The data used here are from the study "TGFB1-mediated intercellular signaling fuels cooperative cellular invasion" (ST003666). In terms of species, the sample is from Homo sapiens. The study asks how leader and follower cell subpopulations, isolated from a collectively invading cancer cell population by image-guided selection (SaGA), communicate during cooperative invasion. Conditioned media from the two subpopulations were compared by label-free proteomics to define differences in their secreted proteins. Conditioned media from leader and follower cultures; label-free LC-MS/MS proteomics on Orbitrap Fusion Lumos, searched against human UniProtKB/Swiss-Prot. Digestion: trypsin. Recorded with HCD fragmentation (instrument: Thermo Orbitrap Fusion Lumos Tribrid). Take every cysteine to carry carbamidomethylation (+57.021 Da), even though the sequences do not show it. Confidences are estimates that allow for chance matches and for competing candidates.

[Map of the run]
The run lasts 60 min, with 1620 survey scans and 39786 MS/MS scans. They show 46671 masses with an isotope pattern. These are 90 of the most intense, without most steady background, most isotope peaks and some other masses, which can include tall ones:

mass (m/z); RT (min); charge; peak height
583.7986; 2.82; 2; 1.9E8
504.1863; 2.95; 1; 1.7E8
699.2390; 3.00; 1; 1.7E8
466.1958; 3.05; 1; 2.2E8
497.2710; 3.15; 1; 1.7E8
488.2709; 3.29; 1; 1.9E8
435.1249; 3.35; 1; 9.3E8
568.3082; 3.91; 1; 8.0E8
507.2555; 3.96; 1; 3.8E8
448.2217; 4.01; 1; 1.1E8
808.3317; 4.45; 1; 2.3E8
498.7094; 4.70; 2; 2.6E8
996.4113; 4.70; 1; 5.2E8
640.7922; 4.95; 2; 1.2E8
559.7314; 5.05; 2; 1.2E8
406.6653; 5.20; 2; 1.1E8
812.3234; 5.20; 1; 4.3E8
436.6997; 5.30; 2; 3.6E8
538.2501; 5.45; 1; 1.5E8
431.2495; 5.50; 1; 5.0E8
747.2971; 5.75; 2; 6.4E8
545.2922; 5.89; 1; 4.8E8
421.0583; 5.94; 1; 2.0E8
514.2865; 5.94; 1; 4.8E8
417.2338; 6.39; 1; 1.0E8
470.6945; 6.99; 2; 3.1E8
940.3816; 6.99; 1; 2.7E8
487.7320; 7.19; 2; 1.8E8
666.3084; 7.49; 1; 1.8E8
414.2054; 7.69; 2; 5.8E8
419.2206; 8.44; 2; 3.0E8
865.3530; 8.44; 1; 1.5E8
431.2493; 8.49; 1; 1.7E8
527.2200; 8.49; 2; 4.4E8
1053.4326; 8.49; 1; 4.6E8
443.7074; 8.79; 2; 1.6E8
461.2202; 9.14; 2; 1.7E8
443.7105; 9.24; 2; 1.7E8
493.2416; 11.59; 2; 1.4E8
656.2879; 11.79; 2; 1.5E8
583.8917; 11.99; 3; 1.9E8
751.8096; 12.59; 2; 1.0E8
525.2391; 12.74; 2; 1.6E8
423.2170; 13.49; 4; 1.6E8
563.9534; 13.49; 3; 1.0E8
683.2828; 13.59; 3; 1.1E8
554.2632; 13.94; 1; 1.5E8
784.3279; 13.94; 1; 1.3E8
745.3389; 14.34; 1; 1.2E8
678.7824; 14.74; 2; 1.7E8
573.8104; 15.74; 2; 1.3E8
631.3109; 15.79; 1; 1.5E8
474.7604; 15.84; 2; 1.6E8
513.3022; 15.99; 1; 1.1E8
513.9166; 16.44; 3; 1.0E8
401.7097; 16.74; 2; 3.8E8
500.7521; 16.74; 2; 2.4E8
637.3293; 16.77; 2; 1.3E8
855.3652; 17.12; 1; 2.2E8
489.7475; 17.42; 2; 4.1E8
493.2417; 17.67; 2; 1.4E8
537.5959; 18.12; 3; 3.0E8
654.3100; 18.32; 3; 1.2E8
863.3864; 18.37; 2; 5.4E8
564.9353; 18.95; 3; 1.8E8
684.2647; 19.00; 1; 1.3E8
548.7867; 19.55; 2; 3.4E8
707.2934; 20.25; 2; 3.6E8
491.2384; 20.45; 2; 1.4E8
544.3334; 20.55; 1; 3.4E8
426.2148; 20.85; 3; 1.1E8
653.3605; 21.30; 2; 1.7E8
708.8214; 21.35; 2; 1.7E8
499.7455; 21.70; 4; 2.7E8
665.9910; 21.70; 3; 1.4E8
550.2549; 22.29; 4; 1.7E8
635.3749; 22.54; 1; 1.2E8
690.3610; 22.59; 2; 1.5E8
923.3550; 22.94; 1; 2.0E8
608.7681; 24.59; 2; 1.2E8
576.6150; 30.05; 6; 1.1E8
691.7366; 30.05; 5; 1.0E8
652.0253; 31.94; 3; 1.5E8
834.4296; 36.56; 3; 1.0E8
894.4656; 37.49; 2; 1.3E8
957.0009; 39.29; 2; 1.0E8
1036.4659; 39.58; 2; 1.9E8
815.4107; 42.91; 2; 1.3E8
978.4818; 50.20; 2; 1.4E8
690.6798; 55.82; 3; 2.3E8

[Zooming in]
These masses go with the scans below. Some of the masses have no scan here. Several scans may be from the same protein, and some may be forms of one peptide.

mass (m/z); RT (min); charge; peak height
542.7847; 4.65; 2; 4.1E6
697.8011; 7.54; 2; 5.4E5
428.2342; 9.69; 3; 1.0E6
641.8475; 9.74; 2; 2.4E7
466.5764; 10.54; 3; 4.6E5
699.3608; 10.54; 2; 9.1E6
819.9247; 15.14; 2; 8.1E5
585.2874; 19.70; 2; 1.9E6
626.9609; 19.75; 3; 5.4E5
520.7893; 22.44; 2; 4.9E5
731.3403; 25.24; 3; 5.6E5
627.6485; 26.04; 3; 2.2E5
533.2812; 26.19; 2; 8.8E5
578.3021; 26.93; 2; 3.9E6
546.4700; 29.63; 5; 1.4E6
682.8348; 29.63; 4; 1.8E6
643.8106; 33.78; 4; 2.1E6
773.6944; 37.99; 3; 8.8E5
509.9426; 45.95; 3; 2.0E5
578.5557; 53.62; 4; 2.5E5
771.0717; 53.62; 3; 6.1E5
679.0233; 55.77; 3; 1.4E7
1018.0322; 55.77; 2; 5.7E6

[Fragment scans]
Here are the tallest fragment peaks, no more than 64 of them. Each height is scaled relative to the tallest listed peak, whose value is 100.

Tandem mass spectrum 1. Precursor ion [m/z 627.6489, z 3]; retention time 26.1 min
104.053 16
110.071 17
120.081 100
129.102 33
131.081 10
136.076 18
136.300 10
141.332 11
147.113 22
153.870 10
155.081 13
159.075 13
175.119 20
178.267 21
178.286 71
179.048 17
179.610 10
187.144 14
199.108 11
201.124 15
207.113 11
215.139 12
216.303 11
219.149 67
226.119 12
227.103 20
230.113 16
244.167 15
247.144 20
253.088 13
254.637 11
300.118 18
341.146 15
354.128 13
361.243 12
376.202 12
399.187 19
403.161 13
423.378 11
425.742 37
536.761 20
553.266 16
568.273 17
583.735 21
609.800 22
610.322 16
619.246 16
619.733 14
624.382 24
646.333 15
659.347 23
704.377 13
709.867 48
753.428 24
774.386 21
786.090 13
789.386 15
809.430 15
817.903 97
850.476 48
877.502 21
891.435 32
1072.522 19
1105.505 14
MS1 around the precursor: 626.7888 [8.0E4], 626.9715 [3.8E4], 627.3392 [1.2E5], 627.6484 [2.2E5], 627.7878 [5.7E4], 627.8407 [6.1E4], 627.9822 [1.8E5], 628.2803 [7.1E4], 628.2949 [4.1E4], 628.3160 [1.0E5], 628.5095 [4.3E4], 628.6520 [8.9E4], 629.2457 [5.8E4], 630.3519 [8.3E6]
Assignments:
175.119,y1
646.333,y5
553.266,y10(2+)
609.800,y11(2+)
659.347,y12(2+)
709.867,y13(2+)
774.386,y14(2+)
817.903,y15(2+)
891.435,y16(2+)
247.144,b2
219.149,a2
120.081,imm F
Proposed sequence: VFSETVITSVGDEEGRR
Chance of being right: 0.99
Source protein: Dickkopf-related protein 3 (DKK3, Q9UBP4)

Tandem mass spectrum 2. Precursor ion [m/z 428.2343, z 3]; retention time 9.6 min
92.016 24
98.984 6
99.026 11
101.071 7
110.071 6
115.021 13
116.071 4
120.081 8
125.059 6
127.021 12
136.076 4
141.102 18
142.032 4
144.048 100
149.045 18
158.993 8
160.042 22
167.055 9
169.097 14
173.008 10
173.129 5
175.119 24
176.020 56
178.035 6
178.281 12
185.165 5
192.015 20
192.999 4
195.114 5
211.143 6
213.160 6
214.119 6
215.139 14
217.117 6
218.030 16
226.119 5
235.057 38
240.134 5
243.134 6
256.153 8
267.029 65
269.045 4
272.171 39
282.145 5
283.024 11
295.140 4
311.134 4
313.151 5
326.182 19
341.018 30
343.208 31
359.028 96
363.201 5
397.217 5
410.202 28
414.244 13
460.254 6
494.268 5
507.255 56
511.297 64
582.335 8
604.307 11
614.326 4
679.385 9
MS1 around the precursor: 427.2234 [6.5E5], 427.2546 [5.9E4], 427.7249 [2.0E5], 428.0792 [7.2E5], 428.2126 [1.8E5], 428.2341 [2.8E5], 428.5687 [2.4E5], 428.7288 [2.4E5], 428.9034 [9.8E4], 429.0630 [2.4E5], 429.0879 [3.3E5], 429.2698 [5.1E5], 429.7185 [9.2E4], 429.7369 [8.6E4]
Assignments:
175.119,y1
343.208,y3
414.244,y4
511.297,y5
256.153,y5(2+)
582.335,y6
679.385,y7
313.151,b3
410.202,b4
507.255,b5
604.307,b6
326.182,y3-17
397.217,y4-17
494.268,y5-17
295.140,b3-18
240.134,int. APA
363.201,int. PPPA
460.254,int. PPPPA
614.326,int. PQPPPP
101.071,imm Q
Proposed sequence: SPQPPPPAPAPAR
Chance of being right: 0.99
Source protein: Neurosecretory protein VGF (VGF, O15240)

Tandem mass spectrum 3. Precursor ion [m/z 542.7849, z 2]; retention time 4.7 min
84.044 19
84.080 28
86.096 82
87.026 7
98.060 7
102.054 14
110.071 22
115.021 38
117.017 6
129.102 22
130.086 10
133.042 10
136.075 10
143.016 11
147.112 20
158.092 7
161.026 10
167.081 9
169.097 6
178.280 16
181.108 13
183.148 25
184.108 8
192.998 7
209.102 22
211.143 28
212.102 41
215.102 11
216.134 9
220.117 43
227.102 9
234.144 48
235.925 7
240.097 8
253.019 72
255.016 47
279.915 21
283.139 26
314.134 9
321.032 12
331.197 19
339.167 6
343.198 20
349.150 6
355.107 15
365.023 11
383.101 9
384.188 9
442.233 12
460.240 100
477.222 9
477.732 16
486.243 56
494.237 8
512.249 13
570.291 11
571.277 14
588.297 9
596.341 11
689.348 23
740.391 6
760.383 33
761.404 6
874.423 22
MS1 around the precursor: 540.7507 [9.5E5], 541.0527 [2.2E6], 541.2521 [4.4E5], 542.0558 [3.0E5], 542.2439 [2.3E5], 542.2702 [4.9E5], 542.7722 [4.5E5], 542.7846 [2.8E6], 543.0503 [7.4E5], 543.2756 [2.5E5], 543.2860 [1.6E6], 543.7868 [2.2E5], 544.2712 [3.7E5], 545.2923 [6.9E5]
Assignments:
147.112,y1
234.144,y2
460.240,y4
588.297,y5
689.348,y6
760.383,y7
874.423,y8
486.243,y9(2+)
211.143,b2
129.102,y1-18
130.086,y1-17
216.134,y2-18
442.233,y4-18
570.291,y5-18
477.732,y9-17(2+)
183.148,a2
184.108,int. PN-28
212.102,int. PN
227.102,int. PE
283.139,int. PNA
314.134,int. PES
384.188,int. PNAT
84.044,imm E-18
84.080,imm K-17
86.096,imm L/I
102.054,imm E
Proposed sequence: IPNATQPESK
Chance of being right: 0.99
Source protein: 14-3-3 protein beta/alpha (YWHAB, P31946)

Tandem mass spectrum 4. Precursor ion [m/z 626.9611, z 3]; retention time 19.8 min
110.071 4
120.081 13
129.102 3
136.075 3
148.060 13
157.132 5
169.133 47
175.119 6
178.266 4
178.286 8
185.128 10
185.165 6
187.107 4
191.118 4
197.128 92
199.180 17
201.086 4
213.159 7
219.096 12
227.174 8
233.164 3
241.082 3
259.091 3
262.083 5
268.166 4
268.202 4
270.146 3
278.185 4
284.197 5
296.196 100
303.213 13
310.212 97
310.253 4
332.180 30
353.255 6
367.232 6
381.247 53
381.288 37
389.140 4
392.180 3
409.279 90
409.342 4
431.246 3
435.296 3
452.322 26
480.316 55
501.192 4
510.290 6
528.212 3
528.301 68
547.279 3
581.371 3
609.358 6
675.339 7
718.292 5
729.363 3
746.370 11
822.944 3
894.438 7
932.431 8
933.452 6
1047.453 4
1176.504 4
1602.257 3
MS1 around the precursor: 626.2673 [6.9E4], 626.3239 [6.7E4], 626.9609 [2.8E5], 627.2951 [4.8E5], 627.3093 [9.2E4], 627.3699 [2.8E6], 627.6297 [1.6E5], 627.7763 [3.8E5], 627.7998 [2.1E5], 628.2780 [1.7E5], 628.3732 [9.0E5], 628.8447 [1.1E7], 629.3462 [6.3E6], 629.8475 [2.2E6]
Assignments:
175.119,y1
303.213,y2
547.279,y4
675.339,y6
746.370,y7
932.431,y9
1047.453,y10
1176.504,y11
227.174,b2
729.363,y7-17
199.180,a2
120.081,imm F
Proposed sequence: LLFAEEEDGEAGAEDKR
Chance of being right: 0.90
Source protein: Neurosecretory protein VGF (VGF, O15240)

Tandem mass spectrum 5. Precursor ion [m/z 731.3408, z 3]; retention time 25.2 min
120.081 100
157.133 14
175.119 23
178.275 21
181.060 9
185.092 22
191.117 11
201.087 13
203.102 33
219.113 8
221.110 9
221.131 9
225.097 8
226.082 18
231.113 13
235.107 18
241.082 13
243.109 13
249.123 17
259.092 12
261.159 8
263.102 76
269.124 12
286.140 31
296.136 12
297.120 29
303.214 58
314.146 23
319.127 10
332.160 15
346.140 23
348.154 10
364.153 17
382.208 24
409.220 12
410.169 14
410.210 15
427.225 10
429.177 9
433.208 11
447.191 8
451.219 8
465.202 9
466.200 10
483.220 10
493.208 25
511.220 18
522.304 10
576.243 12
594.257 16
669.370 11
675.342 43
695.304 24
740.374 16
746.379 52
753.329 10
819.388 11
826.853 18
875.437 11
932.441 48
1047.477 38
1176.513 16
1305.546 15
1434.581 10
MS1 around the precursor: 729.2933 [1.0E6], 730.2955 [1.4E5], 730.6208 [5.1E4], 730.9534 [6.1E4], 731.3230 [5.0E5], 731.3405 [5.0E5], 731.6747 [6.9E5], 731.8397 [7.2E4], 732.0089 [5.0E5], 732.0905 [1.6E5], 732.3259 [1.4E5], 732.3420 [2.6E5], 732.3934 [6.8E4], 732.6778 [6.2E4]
Compared with scan 4, this peptide measures about 313.14 Da heavier. Shared peaks include that scan's y1, y2, y6, y7, y9, y10 and y11.
Assignments:
175.119,y1
303.214,y2
675.342,y6
746.379,y7
932.441,y9
1047.477,y10
1176.513,y11
1305.546,y12
753.329,y14(2+)
826.853,y15(2+)
243.109,b2
314.146,b3
427.225,b4
225.097,b2-18
226.082,b2-17
296.136,b3-18
297.120,b3-17
409.220,b4-18
522.304,b5-18
669.370,b6-18
191.117,int. FA-28
201.087,int. AE
219.113,int. FA
241.082,int. EE-18
259.092,int. EE
261.159,int. LF
348.154,int. FAE
120.081,imm F
Proposed sequence: QNALLFAEEEDGEAGAEDKR
Chance of being right: 0.99
Source protein: Neurosecretory protein VGF (VGF, O15240)

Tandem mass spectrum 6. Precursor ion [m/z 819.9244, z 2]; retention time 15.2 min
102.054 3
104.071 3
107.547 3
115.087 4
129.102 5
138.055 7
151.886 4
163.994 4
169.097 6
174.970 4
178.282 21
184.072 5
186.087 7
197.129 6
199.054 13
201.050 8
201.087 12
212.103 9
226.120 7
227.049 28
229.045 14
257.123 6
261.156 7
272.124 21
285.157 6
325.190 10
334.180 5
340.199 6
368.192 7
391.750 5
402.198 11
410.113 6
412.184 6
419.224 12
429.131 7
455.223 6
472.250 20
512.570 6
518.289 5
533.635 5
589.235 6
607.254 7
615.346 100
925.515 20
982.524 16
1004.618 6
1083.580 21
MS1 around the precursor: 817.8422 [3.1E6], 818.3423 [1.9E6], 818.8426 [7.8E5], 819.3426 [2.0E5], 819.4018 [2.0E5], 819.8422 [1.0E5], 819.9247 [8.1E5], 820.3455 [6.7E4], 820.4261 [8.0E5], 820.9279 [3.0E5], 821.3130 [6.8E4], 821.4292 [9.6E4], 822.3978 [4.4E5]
Assignments:
419.224,y4
518.289,y5
615.346,y6
925.515,y10
982.524,y11
1083.580,y12
201.087,b2
272.124,b3
129.102,y1-18
402.198,y4-17
186.087,int. AN
197.129,int. VP
212.103,int. GPG
257.123,int. AAN
285.157,int. ANV
325.190,int. PVQ
102.054,imm E
Proposed sequence: AEAANVTGPGGVPVQGSK
Chance of being right: 0.90
Source protein: Y-box-binding protein 1 (YBX1, P67809)

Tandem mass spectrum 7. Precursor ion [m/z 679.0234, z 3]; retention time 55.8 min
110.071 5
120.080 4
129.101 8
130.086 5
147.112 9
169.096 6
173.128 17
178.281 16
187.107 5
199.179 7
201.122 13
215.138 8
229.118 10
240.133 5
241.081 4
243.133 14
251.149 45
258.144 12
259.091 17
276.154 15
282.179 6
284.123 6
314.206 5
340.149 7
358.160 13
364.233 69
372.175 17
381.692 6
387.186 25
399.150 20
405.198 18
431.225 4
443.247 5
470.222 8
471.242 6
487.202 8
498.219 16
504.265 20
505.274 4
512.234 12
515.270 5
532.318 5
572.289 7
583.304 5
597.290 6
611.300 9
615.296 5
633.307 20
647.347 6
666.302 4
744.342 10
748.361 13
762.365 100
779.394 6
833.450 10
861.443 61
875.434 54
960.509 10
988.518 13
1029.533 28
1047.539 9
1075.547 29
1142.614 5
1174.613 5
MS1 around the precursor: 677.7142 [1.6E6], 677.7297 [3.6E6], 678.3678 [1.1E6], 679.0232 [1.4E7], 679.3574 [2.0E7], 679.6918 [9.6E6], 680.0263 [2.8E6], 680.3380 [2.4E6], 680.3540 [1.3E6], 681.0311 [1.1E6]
Assignments:
147.112,y1
276.154,y2
405.198,y3
504.265,y4
633.307,y5
875.434,y7
988.518,y8
1075.547,y9
1174.613,y10
251.149,b2
364.233,b3
532.318,b5
647.347,b6
381.692,b7(2+)
861.443,b8
431.225,b8(2+)
960.509,b9
1047.539,b10
129.101,y1-18
130.086,y1-17
258.144,y2-18
387.186,y3-18
615.296,y5-18
744.342,y6-18
1029.533,b10-18
515.270,b10-18(2+)
1142.614,b11-18
833.450,a8
169.096,int. PA
173.128,int. SI-28
187.107,int. VS
201.122,int. SI
215.138,int. IE-28
229.118,int. EV
241.081,int. EE-18
243.133,int. IE
259.091,int. EE
282.179,int. LPA
284.123,int. PAD
314.206,int. SII
340.149,int. EEV-18
358.160,int. EEV
372.175,int. IEE
399.150,int. PADD
443.247,int. SIIE
471.242,int. IEEV
487.202,int. EEVE
498.219,int. PADDV
110.071,imm H
Proposed sequence: LHLPADDVVSIIEEVEEK
Chance of being right: 0.99
Source protein: Neurosecretory protein VGF (VGF, O15240)

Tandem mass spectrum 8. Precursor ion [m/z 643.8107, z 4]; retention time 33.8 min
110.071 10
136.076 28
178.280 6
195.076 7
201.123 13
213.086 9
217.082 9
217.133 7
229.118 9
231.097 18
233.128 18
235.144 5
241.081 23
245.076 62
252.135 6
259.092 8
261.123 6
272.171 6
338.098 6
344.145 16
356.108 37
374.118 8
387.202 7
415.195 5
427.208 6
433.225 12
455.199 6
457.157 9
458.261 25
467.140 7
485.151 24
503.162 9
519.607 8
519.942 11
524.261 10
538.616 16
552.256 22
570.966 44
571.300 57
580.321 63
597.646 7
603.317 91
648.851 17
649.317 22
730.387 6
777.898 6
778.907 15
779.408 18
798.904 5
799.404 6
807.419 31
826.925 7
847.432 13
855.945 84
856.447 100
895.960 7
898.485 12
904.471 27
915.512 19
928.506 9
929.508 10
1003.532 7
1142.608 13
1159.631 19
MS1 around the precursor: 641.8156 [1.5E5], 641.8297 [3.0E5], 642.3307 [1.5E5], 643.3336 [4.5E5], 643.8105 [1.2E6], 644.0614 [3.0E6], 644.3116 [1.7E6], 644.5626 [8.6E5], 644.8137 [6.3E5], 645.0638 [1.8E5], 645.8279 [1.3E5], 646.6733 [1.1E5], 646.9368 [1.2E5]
Assignments:
272.171,y2
915.512,y7
458.261,y7(2+)
1159.631,y9
580.321,y9(2+)
648.851,y10(2+)
730.387,y11(2+)
778.907,y12(2+)
519.607,y12(3+)
807.419,y13(2+)
538.616,y13(3+)
855.945,y14(2+)
570.966,y14(3+)
904.471,y15(2+)
603.317,y15(3+)
259.092,b2
374.118,b3
503.162,b4
898.485,y7-17
1142.608,y9-17
798.904,y13-17(2+)
847.432,y14-17(2+)
895.960,y15-17(2+)
241.081,b2-18
356.108,b3-18
485.151,b4-18
231.097,a2
201.123,int. EV-28
217.082,int. ED-28
229.118,int. EV
233.128,int. YP-28
245.076,int. ED
252.135,int. PPG
261.123,int. YP
344.145,int. DEV
415.195,int. YPPG
552.256,int. PGPYH
110.071,imm H
136.076,imm Y
519.942,y12(3+) isotope
571.300,y14(3+) isotope
779.408,y12(2+) isotope
799.404,y13-17(2+) isotope
856.447,y14(2+) isotope
Proposed sequence: EEDEVYPPGPYHPFPNYIRPR
Chance of being right: 0.99
Source protein: Neurosecretory protein VGF (VGF, O15240)

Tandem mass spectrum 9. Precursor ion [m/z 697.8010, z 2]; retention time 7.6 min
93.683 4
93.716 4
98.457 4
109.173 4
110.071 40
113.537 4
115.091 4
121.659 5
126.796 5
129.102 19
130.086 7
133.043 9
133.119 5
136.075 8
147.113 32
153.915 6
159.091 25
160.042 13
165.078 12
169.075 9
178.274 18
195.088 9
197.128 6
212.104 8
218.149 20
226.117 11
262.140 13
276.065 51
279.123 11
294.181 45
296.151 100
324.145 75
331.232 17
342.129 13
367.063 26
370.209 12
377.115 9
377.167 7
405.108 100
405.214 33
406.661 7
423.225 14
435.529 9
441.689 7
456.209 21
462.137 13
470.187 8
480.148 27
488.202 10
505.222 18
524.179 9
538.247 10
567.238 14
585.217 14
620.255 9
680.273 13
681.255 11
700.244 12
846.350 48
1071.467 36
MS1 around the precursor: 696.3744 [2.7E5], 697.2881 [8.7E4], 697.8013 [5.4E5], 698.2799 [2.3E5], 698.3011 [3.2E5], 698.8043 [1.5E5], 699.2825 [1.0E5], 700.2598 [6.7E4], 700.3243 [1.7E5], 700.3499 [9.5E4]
Assignments:
147.113,y1
262.140,y2
377.167,y3
505.222,y4
620.255,y5
846.350,y7
1071.467,y10
324.145,b2
567.238,b10(2+)
129.102,y1-18
130.086,y1-17
488.202,y4-17
296.151,a2
226.117,int. PGA
342.129,int. PED
470.187,int. PEDQ
585.217,int. PEDQD
700.244,int. PEDQDD
110.071,imm H
159.091,imm W
Proposed sequence: HWPGAPEDQDDK
Chance of being right: 0.99
Source protein: Extracellular sulfatase Sulf-2 (SULF2, Q8IWU5)

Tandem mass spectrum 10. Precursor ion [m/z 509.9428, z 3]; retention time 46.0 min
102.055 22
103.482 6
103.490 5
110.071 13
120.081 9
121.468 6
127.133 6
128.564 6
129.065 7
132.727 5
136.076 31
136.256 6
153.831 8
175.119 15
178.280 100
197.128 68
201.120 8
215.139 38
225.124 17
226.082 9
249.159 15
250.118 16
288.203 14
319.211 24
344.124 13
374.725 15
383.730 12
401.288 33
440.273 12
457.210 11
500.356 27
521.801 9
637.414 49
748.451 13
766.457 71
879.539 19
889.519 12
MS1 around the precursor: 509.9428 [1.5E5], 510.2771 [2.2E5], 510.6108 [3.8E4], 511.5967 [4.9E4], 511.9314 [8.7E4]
Assignments:
175.119,y1
288.203,y2
401.288,y3
500.356,y4
637.414,y5
319.211,y5(2+)
766.457,y6
383.730,y6(2+)
879.539,y7
440.273,y7(2+)
521.801,y8(2+)
748.451,y6-18
374.725,y6-18(2+)
225.124,b2-18
102.055,a1
215.139,a2
110.071,imm H
136.076,imm Y
Proposed sequence: ELENYIEHVLLR
Chance of being right: 0.99
Source protein: Neurosecretory protein VGF (VGF, O15240)

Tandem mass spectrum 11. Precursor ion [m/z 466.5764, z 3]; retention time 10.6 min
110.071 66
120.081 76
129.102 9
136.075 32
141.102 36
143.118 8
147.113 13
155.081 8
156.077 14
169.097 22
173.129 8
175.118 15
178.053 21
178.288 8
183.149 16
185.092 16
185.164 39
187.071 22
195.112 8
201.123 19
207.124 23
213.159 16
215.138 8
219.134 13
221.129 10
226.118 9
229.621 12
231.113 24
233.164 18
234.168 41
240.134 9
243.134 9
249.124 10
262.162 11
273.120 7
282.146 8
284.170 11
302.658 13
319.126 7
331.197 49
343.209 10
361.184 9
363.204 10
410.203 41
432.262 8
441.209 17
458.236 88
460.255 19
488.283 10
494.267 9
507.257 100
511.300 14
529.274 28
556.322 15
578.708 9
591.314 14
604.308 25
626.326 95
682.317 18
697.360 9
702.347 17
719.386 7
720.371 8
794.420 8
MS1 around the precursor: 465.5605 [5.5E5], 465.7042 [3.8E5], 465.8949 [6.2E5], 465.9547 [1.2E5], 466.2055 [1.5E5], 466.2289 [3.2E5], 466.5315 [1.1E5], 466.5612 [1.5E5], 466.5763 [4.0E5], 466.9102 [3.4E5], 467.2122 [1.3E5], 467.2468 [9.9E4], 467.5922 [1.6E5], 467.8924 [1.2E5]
Relative to scan 2, the neutral mass is about 115.03 Da heavier. The peaks in common include that scan's b4, b5 and b6. Shifted by that mass: that scan's y3 to 458.236 (y4 here), y4 to 529.274 (y5 here), y5 to 626.326 (y6 here), y6 to 697.360 (y7 here), y7 to 794.420 (y8 here).
Assignments:
361.184,y3
458.236,y4
229.621,y4(2+)
529.274,y5
626.326,y6
697.360,y7
794.420,y8
185.092,b2
410.203,b4
507.257,b5
604.308,b6
273.120,y2-17
441.209,y4-17
240.134,int. APA
363.204,int. PPPA
460.255,int. PPPPA
Proposed sequence: SPQPPPPAPAPARD
Chance of being right: 0.98
Source protein: Neurosecretory protein VGF (VGF, O15240)

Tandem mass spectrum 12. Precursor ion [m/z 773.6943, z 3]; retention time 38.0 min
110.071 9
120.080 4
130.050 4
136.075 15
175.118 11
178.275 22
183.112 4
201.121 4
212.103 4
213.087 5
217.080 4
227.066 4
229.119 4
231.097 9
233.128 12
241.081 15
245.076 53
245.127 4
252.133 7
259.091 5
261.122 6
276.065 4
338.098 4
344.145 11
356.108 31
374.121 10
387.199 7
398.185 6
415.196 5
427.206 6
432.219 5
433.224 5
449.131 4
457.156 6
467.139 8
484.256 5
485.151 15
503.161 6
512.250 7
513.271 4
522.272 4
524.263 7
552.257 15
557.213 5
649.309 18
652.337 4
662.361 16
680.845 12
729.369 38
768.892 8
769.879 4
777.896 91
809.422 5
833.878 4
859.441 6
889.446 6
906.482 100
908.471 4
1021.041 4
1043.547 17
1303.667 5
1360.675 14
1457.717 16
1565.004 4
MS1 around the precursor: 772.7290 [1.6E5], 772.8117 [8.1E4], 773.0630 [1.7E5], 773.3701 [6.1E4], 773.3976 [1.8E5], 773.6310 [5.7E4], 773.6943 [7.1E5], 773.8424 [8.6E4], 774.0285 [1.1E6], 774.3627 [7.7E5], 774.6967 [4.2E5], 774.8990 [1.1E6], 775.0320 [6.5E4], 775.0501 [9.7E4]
Compared with scan 8, the neutral mass is about 253.15 Da lighter. Recurring here: scan 8's b2, b3 and b4. Moved by the same mass, divided by the ion's charge: that scan's y7 to 662.361 (y5 here), y9 to 906.482 (y7 here), y10(2+) to 522.272 (y8(2+) here), y12(2+) to 652.337 (y10(2+) here), y13(2+) to 680.845 (y11(2+) here).
Assignments:
175.118,y1
662.361,y5
809.422,y6
906.482,y7
1043.547,y8
522.272,y8(2+)
1303.667,y10
652.337,y10(2+)
1360.675,y11
680.845,y11(2+)
1457.717,y12
729.369,y12(2+)
777.896,y13(2+)
859.441,y14(2+)
259.091,b2
374.121,b3
503.161,b4
889.446,y7-17
241.081,b2-18
356.108,b3-18
485.151,b4-18
231.097,a2
201.121,int. EV-28
212.103,int. PN
217.080,int. ED-28
227.066,int. ED-18
229.119,int. EV
233.128,int. YP-28
245.076,int. ED
245.127,int. PF
252.133,int. PPG
261.122,int. YP
344.145,int. DEV
398.185,int. PYH
415.196,int. YPPG
512.250,int. PPGPY
552.257,int. PGPYH
649.309,int. PPGPYH
110.071,imm H
120.080,imm F
136.075,imm Y
Proposed sequence: EEDEVYPPGPYHPFPNYIR
Chance of being right: 0.99
Source protein: Neurosecretory protein VGF (VGF, O15240)

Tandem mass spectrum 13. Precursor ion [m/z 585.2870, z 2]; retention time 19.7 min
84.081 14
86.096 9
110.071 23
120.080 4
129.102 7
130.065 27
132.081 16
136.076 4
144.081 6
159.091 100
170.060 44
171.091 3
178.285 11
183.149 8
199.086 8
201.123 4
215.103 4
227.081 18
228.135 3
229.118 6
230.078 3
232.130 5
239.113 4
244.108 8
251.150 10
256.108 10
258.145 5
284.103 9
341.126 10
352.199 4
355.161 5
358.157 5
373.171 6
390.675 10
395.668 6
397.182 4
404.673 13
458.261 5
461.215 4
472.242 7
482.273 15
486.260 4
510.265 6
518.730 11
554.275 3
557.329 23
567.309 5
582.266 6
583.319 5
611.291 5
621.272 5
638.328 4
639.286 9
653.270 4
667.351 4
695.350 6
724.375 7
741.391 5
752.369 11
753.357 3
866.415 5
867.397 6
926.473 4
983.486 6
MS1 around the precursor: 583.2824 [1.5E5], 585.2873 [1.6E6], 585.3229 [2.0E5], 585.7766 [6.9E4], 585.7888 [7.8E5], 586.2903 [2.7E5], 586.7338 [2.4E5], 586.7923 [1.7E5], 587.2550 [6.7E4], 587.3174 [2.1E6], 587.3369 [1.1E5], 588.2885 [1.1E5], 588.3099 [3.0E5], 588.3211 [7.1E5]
Assignments: none
Proposed sequence: no confident match

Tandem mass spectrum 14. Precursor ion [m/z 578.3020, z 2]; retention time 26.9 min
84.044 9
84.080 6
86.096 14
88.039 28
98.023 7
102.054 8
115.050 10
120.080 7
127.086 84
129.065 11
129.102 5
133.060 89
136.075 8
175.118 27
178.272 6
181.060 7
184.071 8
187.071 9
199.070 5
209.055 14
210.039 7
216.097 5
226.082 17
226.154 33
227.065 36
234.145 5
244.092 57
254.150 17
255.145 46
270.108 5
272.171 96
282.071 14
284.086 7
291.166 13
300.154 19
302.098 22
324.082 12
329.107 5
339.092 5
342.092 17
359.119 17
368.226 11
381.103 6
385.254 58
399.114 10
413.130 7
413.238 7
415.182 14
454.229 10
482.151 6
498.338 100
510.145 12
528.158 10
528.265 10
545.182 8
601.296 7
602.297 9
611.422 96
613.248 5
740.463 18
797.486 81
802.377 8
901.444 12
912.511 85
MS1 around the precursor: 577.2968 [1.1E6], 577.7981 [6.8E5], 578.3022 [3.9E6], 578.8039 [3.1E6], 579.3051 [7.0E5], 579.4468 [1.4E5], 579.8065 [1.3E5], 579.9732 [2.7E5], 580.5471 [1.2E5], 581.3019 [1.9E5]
Assignments:
175.118,y1
272.171,y2
385.254,y3
498.338,y4
611.422,y5
740.463,y6
797.486,y7
912.511,y8
244.092,b2
359.119,b3
545.182,b5
255.145,y2-17
368.226,y3-17
226.082,b2-18
227.065,b2-17
342.092,b3-17
399.114,b4-17
528.158,b5-17
88.039,a1
216.097,a2
187.071,int. GE
284.086,int. DGE-18
300.154,int. GEI
302.098,int. DGE
413.238,int. GEIL
415.182,int. DGEI
84.044,imm E-18
86.096,imm L/I
102.054,imm E
Proposed sequence: DQDGEILLPR
Chance of being right: 0.99
Source protein: Dickkopf-related protein 3 (DKK3, Q9UBP4)

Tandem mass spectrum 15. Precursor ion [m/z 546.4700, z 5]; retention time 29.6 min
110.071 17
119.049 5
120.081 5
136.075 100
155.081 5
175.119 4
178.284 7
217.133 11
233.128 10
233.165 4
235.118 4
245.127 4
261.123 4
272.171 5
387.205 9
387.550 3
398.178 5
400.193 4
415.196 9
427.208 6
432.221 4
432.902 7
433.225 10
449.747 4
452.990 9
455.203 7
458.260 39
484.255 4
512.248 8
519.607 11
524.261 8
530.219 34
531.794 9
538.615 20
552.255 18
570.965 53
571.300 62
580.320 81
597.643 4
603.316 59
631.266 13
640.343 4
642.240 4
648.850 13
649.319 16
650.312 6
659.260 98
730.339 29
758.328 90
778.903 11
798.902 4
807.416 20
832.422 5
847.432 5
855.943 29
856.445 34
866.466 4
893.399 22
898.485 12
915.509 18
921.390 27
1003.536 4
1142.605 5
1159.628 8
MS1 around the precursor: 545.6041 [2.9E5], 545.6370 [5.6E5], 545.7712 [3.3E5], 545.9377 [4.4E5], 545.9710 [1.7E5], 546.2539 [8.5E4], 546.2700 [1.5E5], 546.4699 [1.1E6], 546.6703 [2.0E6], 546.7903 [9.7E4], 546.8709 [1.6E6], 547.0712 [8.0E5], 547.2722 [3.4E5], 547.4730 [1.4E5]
Compared with scan 8, this peptide measures about 156.10 Da heavier. The peaks in common include scan 8's y10(2+), y12(2+), y12(3+), y13(2+), y13(3+), y14(2+), y14(3+) and y15(3+). Moved by the same mass: that scan's b2 to 415.196 (b3 here), b3 to 530.219 (b4 here), b4 to 659.260 (b5 here).
Assignments:
175.119,y1
272.171,y2
915.509,y7
458.260,y7(2+)
531.794,y8(2+)
1159.628,y9
580.320,y9(2+)
648.850,y10(2+)
432.902,y10(3+)
778.903,y12(2+)
519.607,y12(3+)
807.416,y13(2+)
538.615,y13(3+)
855.943,y14(2+)
570.965,y14(3+)
603.316,y15(3+)
415.196,b3
530.219,b4
659.260,b5
758.328,b6
921.390,b7
898.485,y7-17
449.747,y7-17(2+)
1142.605,y9-17
798.902,y13-17(2+)
847.432,y14-17(2+)
642.240,b5-17
631.266,a5
730.339,a6
893.399,a7
155.081,int. PG
217.133,int. PF-28
233.128,int. YP-28
235.118,int. HP
245.127,int. PF
261.123,int. YP
398.178,int. PYH
455.203,int. GPYH
512.248,int. PPGPY
552.255,int. PGPYH
110.071,imm H
120.081,imm F
136.075,imm Y
571.300,y14(3+) isotope
856.445,y14(2+) isotope
Proposed sequence: REEDEVYPPGPYHPFPNYIRPR
Chance of being right: 0.99
Source protein: Neurosecretory protein VGF (VGF, O15240)

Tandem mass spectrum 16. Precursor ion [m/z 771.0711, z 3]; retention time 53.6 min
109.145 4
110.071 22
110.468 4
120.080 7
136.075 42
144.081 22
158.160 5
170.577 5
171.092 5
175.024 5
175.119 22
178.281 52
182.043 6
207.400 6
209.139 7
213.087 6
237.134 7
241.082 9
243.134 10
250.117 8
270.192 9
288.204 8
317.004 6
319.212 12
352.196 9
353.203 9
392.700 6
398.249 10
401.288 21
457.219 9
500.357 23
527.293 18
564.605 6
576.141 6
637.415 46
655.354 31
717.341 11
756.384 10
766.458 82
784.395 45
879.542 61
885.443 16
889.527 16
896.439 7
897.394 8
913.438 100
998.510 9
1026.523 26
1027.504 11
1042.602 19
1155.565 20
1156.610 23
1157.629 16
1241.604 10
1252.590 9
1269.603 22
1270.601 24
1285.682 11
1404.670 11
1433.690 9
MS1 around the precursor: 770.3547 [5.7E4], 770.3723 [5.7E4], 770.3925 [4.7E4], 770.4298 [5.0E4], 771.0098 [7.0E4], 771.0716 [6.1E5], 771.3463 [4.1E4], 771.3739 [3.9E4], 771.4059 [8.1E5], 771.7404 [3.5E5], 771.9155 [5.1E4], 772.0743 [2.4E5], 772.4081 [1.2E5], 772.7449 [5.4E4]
Against scan 10, the neutral mass is about 783.38 Da heavier. Recurring here: scan 10's y1, y2, y3, y4, y5, y5(2+), y6 and y7.
Assignments:
175.119,y1
288.204,y2
401.288,y3
500.357,y4
637.415,y5
319.212,y5(2+)
766.458,y6
879.542,y7
1042.602,y8
1285.682,y10
270.192,b2
398.249,b3
527.293,b4
655.354,b5
784.395,b6
392.700,b6(2+)
913.438,b7
457.219,b7(2+)
1026.523,b8
1155.565,b9
1269.603,b10
1252.590,b10-17
885.443,a7
1241.604,a10
209.139,int. HV-28
237.134,int. HV
243.134,int. EL
110.071,imm H
136.075,imm Y
1270.601,b10 isotope
Proposed sequence: RLQEQEELENYIEHVLLR
Chance of being right: 0.99
Source protein: Neurosecretory protein VGF (VGF, O15240)

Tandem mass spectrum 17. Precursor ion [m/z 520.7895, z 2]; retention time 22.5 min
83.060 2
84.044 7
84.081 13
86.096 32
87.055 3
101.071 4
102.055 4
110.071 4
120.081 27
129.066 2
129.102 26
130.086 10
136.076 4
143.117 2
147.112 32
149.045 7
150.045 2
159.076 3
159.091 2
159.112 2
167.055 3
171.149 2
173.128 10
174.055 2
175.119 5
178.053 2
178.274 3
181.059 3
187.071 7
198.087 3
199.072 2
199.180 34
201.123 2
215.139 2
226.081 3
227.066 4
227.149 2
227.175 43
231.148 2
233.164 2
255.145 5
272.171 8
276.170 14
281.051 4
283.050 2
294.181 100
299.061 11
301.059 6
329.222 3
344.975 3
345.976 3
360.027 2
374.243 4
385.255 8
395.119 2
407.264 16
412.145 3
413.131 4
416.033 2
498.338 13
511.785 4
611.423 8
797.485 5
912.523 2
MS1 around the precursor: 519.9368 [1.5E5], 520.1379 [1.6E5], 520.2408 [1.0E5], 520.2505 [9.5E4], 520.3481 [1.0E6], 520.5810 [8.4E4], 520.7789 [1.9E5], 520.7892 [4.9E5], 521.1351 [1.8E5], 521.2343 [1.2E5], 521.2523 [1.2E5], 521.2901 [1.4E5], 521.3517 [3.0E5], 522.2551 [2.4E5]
Against scan 14, the neutral mass is about 115.03 Da lighter. Shared peaks include scan 14's y1, y2, y3, y4, y5 and y7.
Assignments:
175.119,y1
272.171,y2
385.255,y3
498.338,y4
611.423,y5
797.485,y7
255.145,y2-17
226.081,b2-18
227.066,b2-17
412.145,b4-18
413.131,b4-17
101.071,a1
511.785,precursor-18(2+)
84.044,imm E-18
86.096,imm L/I
102.055,imm E
Proposed sequence: QDGEILLPR
Chance of being right: 0.99
Source protein: Dickkopf-related protein 3 (DKK3, Q9UBP4)

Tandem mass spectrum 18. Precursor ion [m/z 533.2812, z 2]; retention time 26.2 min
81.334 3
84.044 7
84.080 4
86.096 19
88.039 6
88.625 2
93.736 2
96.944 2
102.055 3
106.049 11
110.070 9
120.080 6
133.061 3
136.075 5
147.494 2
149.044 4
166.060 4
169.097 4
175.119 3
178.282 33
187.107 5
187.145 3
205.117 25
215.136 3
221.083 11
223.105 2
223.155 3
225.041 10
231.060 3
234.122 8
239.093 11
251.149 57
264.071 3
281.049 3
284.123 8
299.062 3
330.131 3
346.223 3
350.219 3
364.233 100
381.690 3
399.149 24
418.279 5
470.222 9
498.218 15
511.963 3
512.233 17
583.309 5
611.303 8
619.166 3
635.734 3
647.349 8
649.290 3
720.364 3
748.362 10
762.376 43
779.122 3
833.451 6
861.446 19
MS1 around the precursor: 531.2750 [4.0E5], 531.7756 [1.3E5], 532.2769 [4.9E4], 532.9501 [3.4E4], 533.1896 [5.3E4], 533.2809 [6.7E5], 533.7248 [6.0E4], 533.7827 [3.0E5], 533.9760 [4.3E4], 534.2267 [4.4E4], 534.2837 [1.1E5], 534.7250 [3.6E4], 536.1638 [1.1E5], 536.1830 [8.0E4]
Relative to scan 7, this peptide measures about 969.50 Da lighter. Shared peaks include that scan's b2, b3, b6, b7(2+) and b8. Moved by the same mass: that scan's y9 to 106.049 (y1 here), y10 to 205.117 (y2 here).
Assignments:
106.049,y1
205.117,y2
251.149,b2
364.233,b3
647.349,b6
762.376,b7
381.690,b7(2+)
861.446,b8
88.039,y1-18
187.107,y2-18
346.223,b3-18
223.155,a2
833.451,a8
169.097,int. PA
231.060,int. DD
284.123,int. PAD
399.149,int. PADD
498.218,int. PADDV
86.096,imm L/I
110.070,imm H
Proposed sequence: LHLPADDVVS
Chance of being right: 0.99
Source protein: Neurosecretory protein VGF (VGF, O15240)

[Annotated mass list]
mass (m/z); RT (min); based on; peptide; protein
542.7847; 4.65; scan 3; IPNATQPESK; YWHAB
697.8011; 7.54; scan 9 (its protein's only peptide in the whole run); HWPGAPEDQDDK; SULF2 (rests on one peptide)
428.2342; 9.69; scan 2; SPQPPPPAPAPAR; VGF
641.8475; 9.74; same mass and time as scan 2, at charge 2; SPQPPPPAPAPAR; VGF
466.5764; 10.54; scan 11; SPQPPPPAPAPARD; VGF
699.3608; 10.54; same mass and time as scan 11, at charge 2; SPQPPPPAPAPARD; VGF
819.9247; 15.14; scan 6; AEAANVTGPGGVPVQGSK; YBX1
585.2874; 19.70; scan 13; unlabelled; -
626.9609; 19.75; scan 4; LLFAEEEDGEAGAEDKR; VGF
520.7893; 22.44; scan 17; QDGEILLPR; DKK3
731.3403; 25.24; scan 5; QNALLFAEEEDGEAGAEDKR; VGF
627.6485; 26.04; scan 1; VFSETVITSVGDEEGRR; DKK3
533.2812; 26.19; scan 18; LHLPADDVVS; VGF
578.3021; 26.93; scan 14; DQDGEILLPR; DKK3
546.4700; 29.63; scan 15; REEDEVYPPGPYHPFPNYIRPR; VGF
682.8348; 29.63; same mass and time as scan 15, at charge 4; REEDEVYPPGPYHPFPNYIRPR; VGF
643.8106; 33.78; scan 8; EEDEVYPPGPYHPFPNYIRPR; VGF
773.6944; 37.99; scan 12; EEDEVYPPGPYHPFPNYIR; VGF
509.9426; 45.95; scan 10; ELENYIEHVLLR; VGF
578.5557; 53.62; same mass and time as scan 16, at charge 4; RLQEQEELENYIEHVLLR; VGF
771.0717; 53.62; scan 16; RLQEQEELENYIEHVLLR; VGF
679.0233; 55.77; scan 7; LHLPADDVVSIIEEVEEK; VGF
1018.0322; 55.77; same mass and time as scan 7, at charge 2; LHLPADDVVSIIEEVEEK; VGF

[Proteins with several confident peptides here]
- Scans 1, 14 and 17: 3 peptides of Dickkopf-related protein 3 (DKK3, Q9UBP4). These scans cover residues 127-143 and 293-302 of its 350 residues.
- Scans 2, 4, 5, 7, 8, 10, 11, 12, 15, 16 and 18: 11 peptides of Neurosecretory protein VGF (VGF, O15240). These scans cover residues 400-419, 462-479, 505-518, 532-553 and 596-613 of its 615 residues.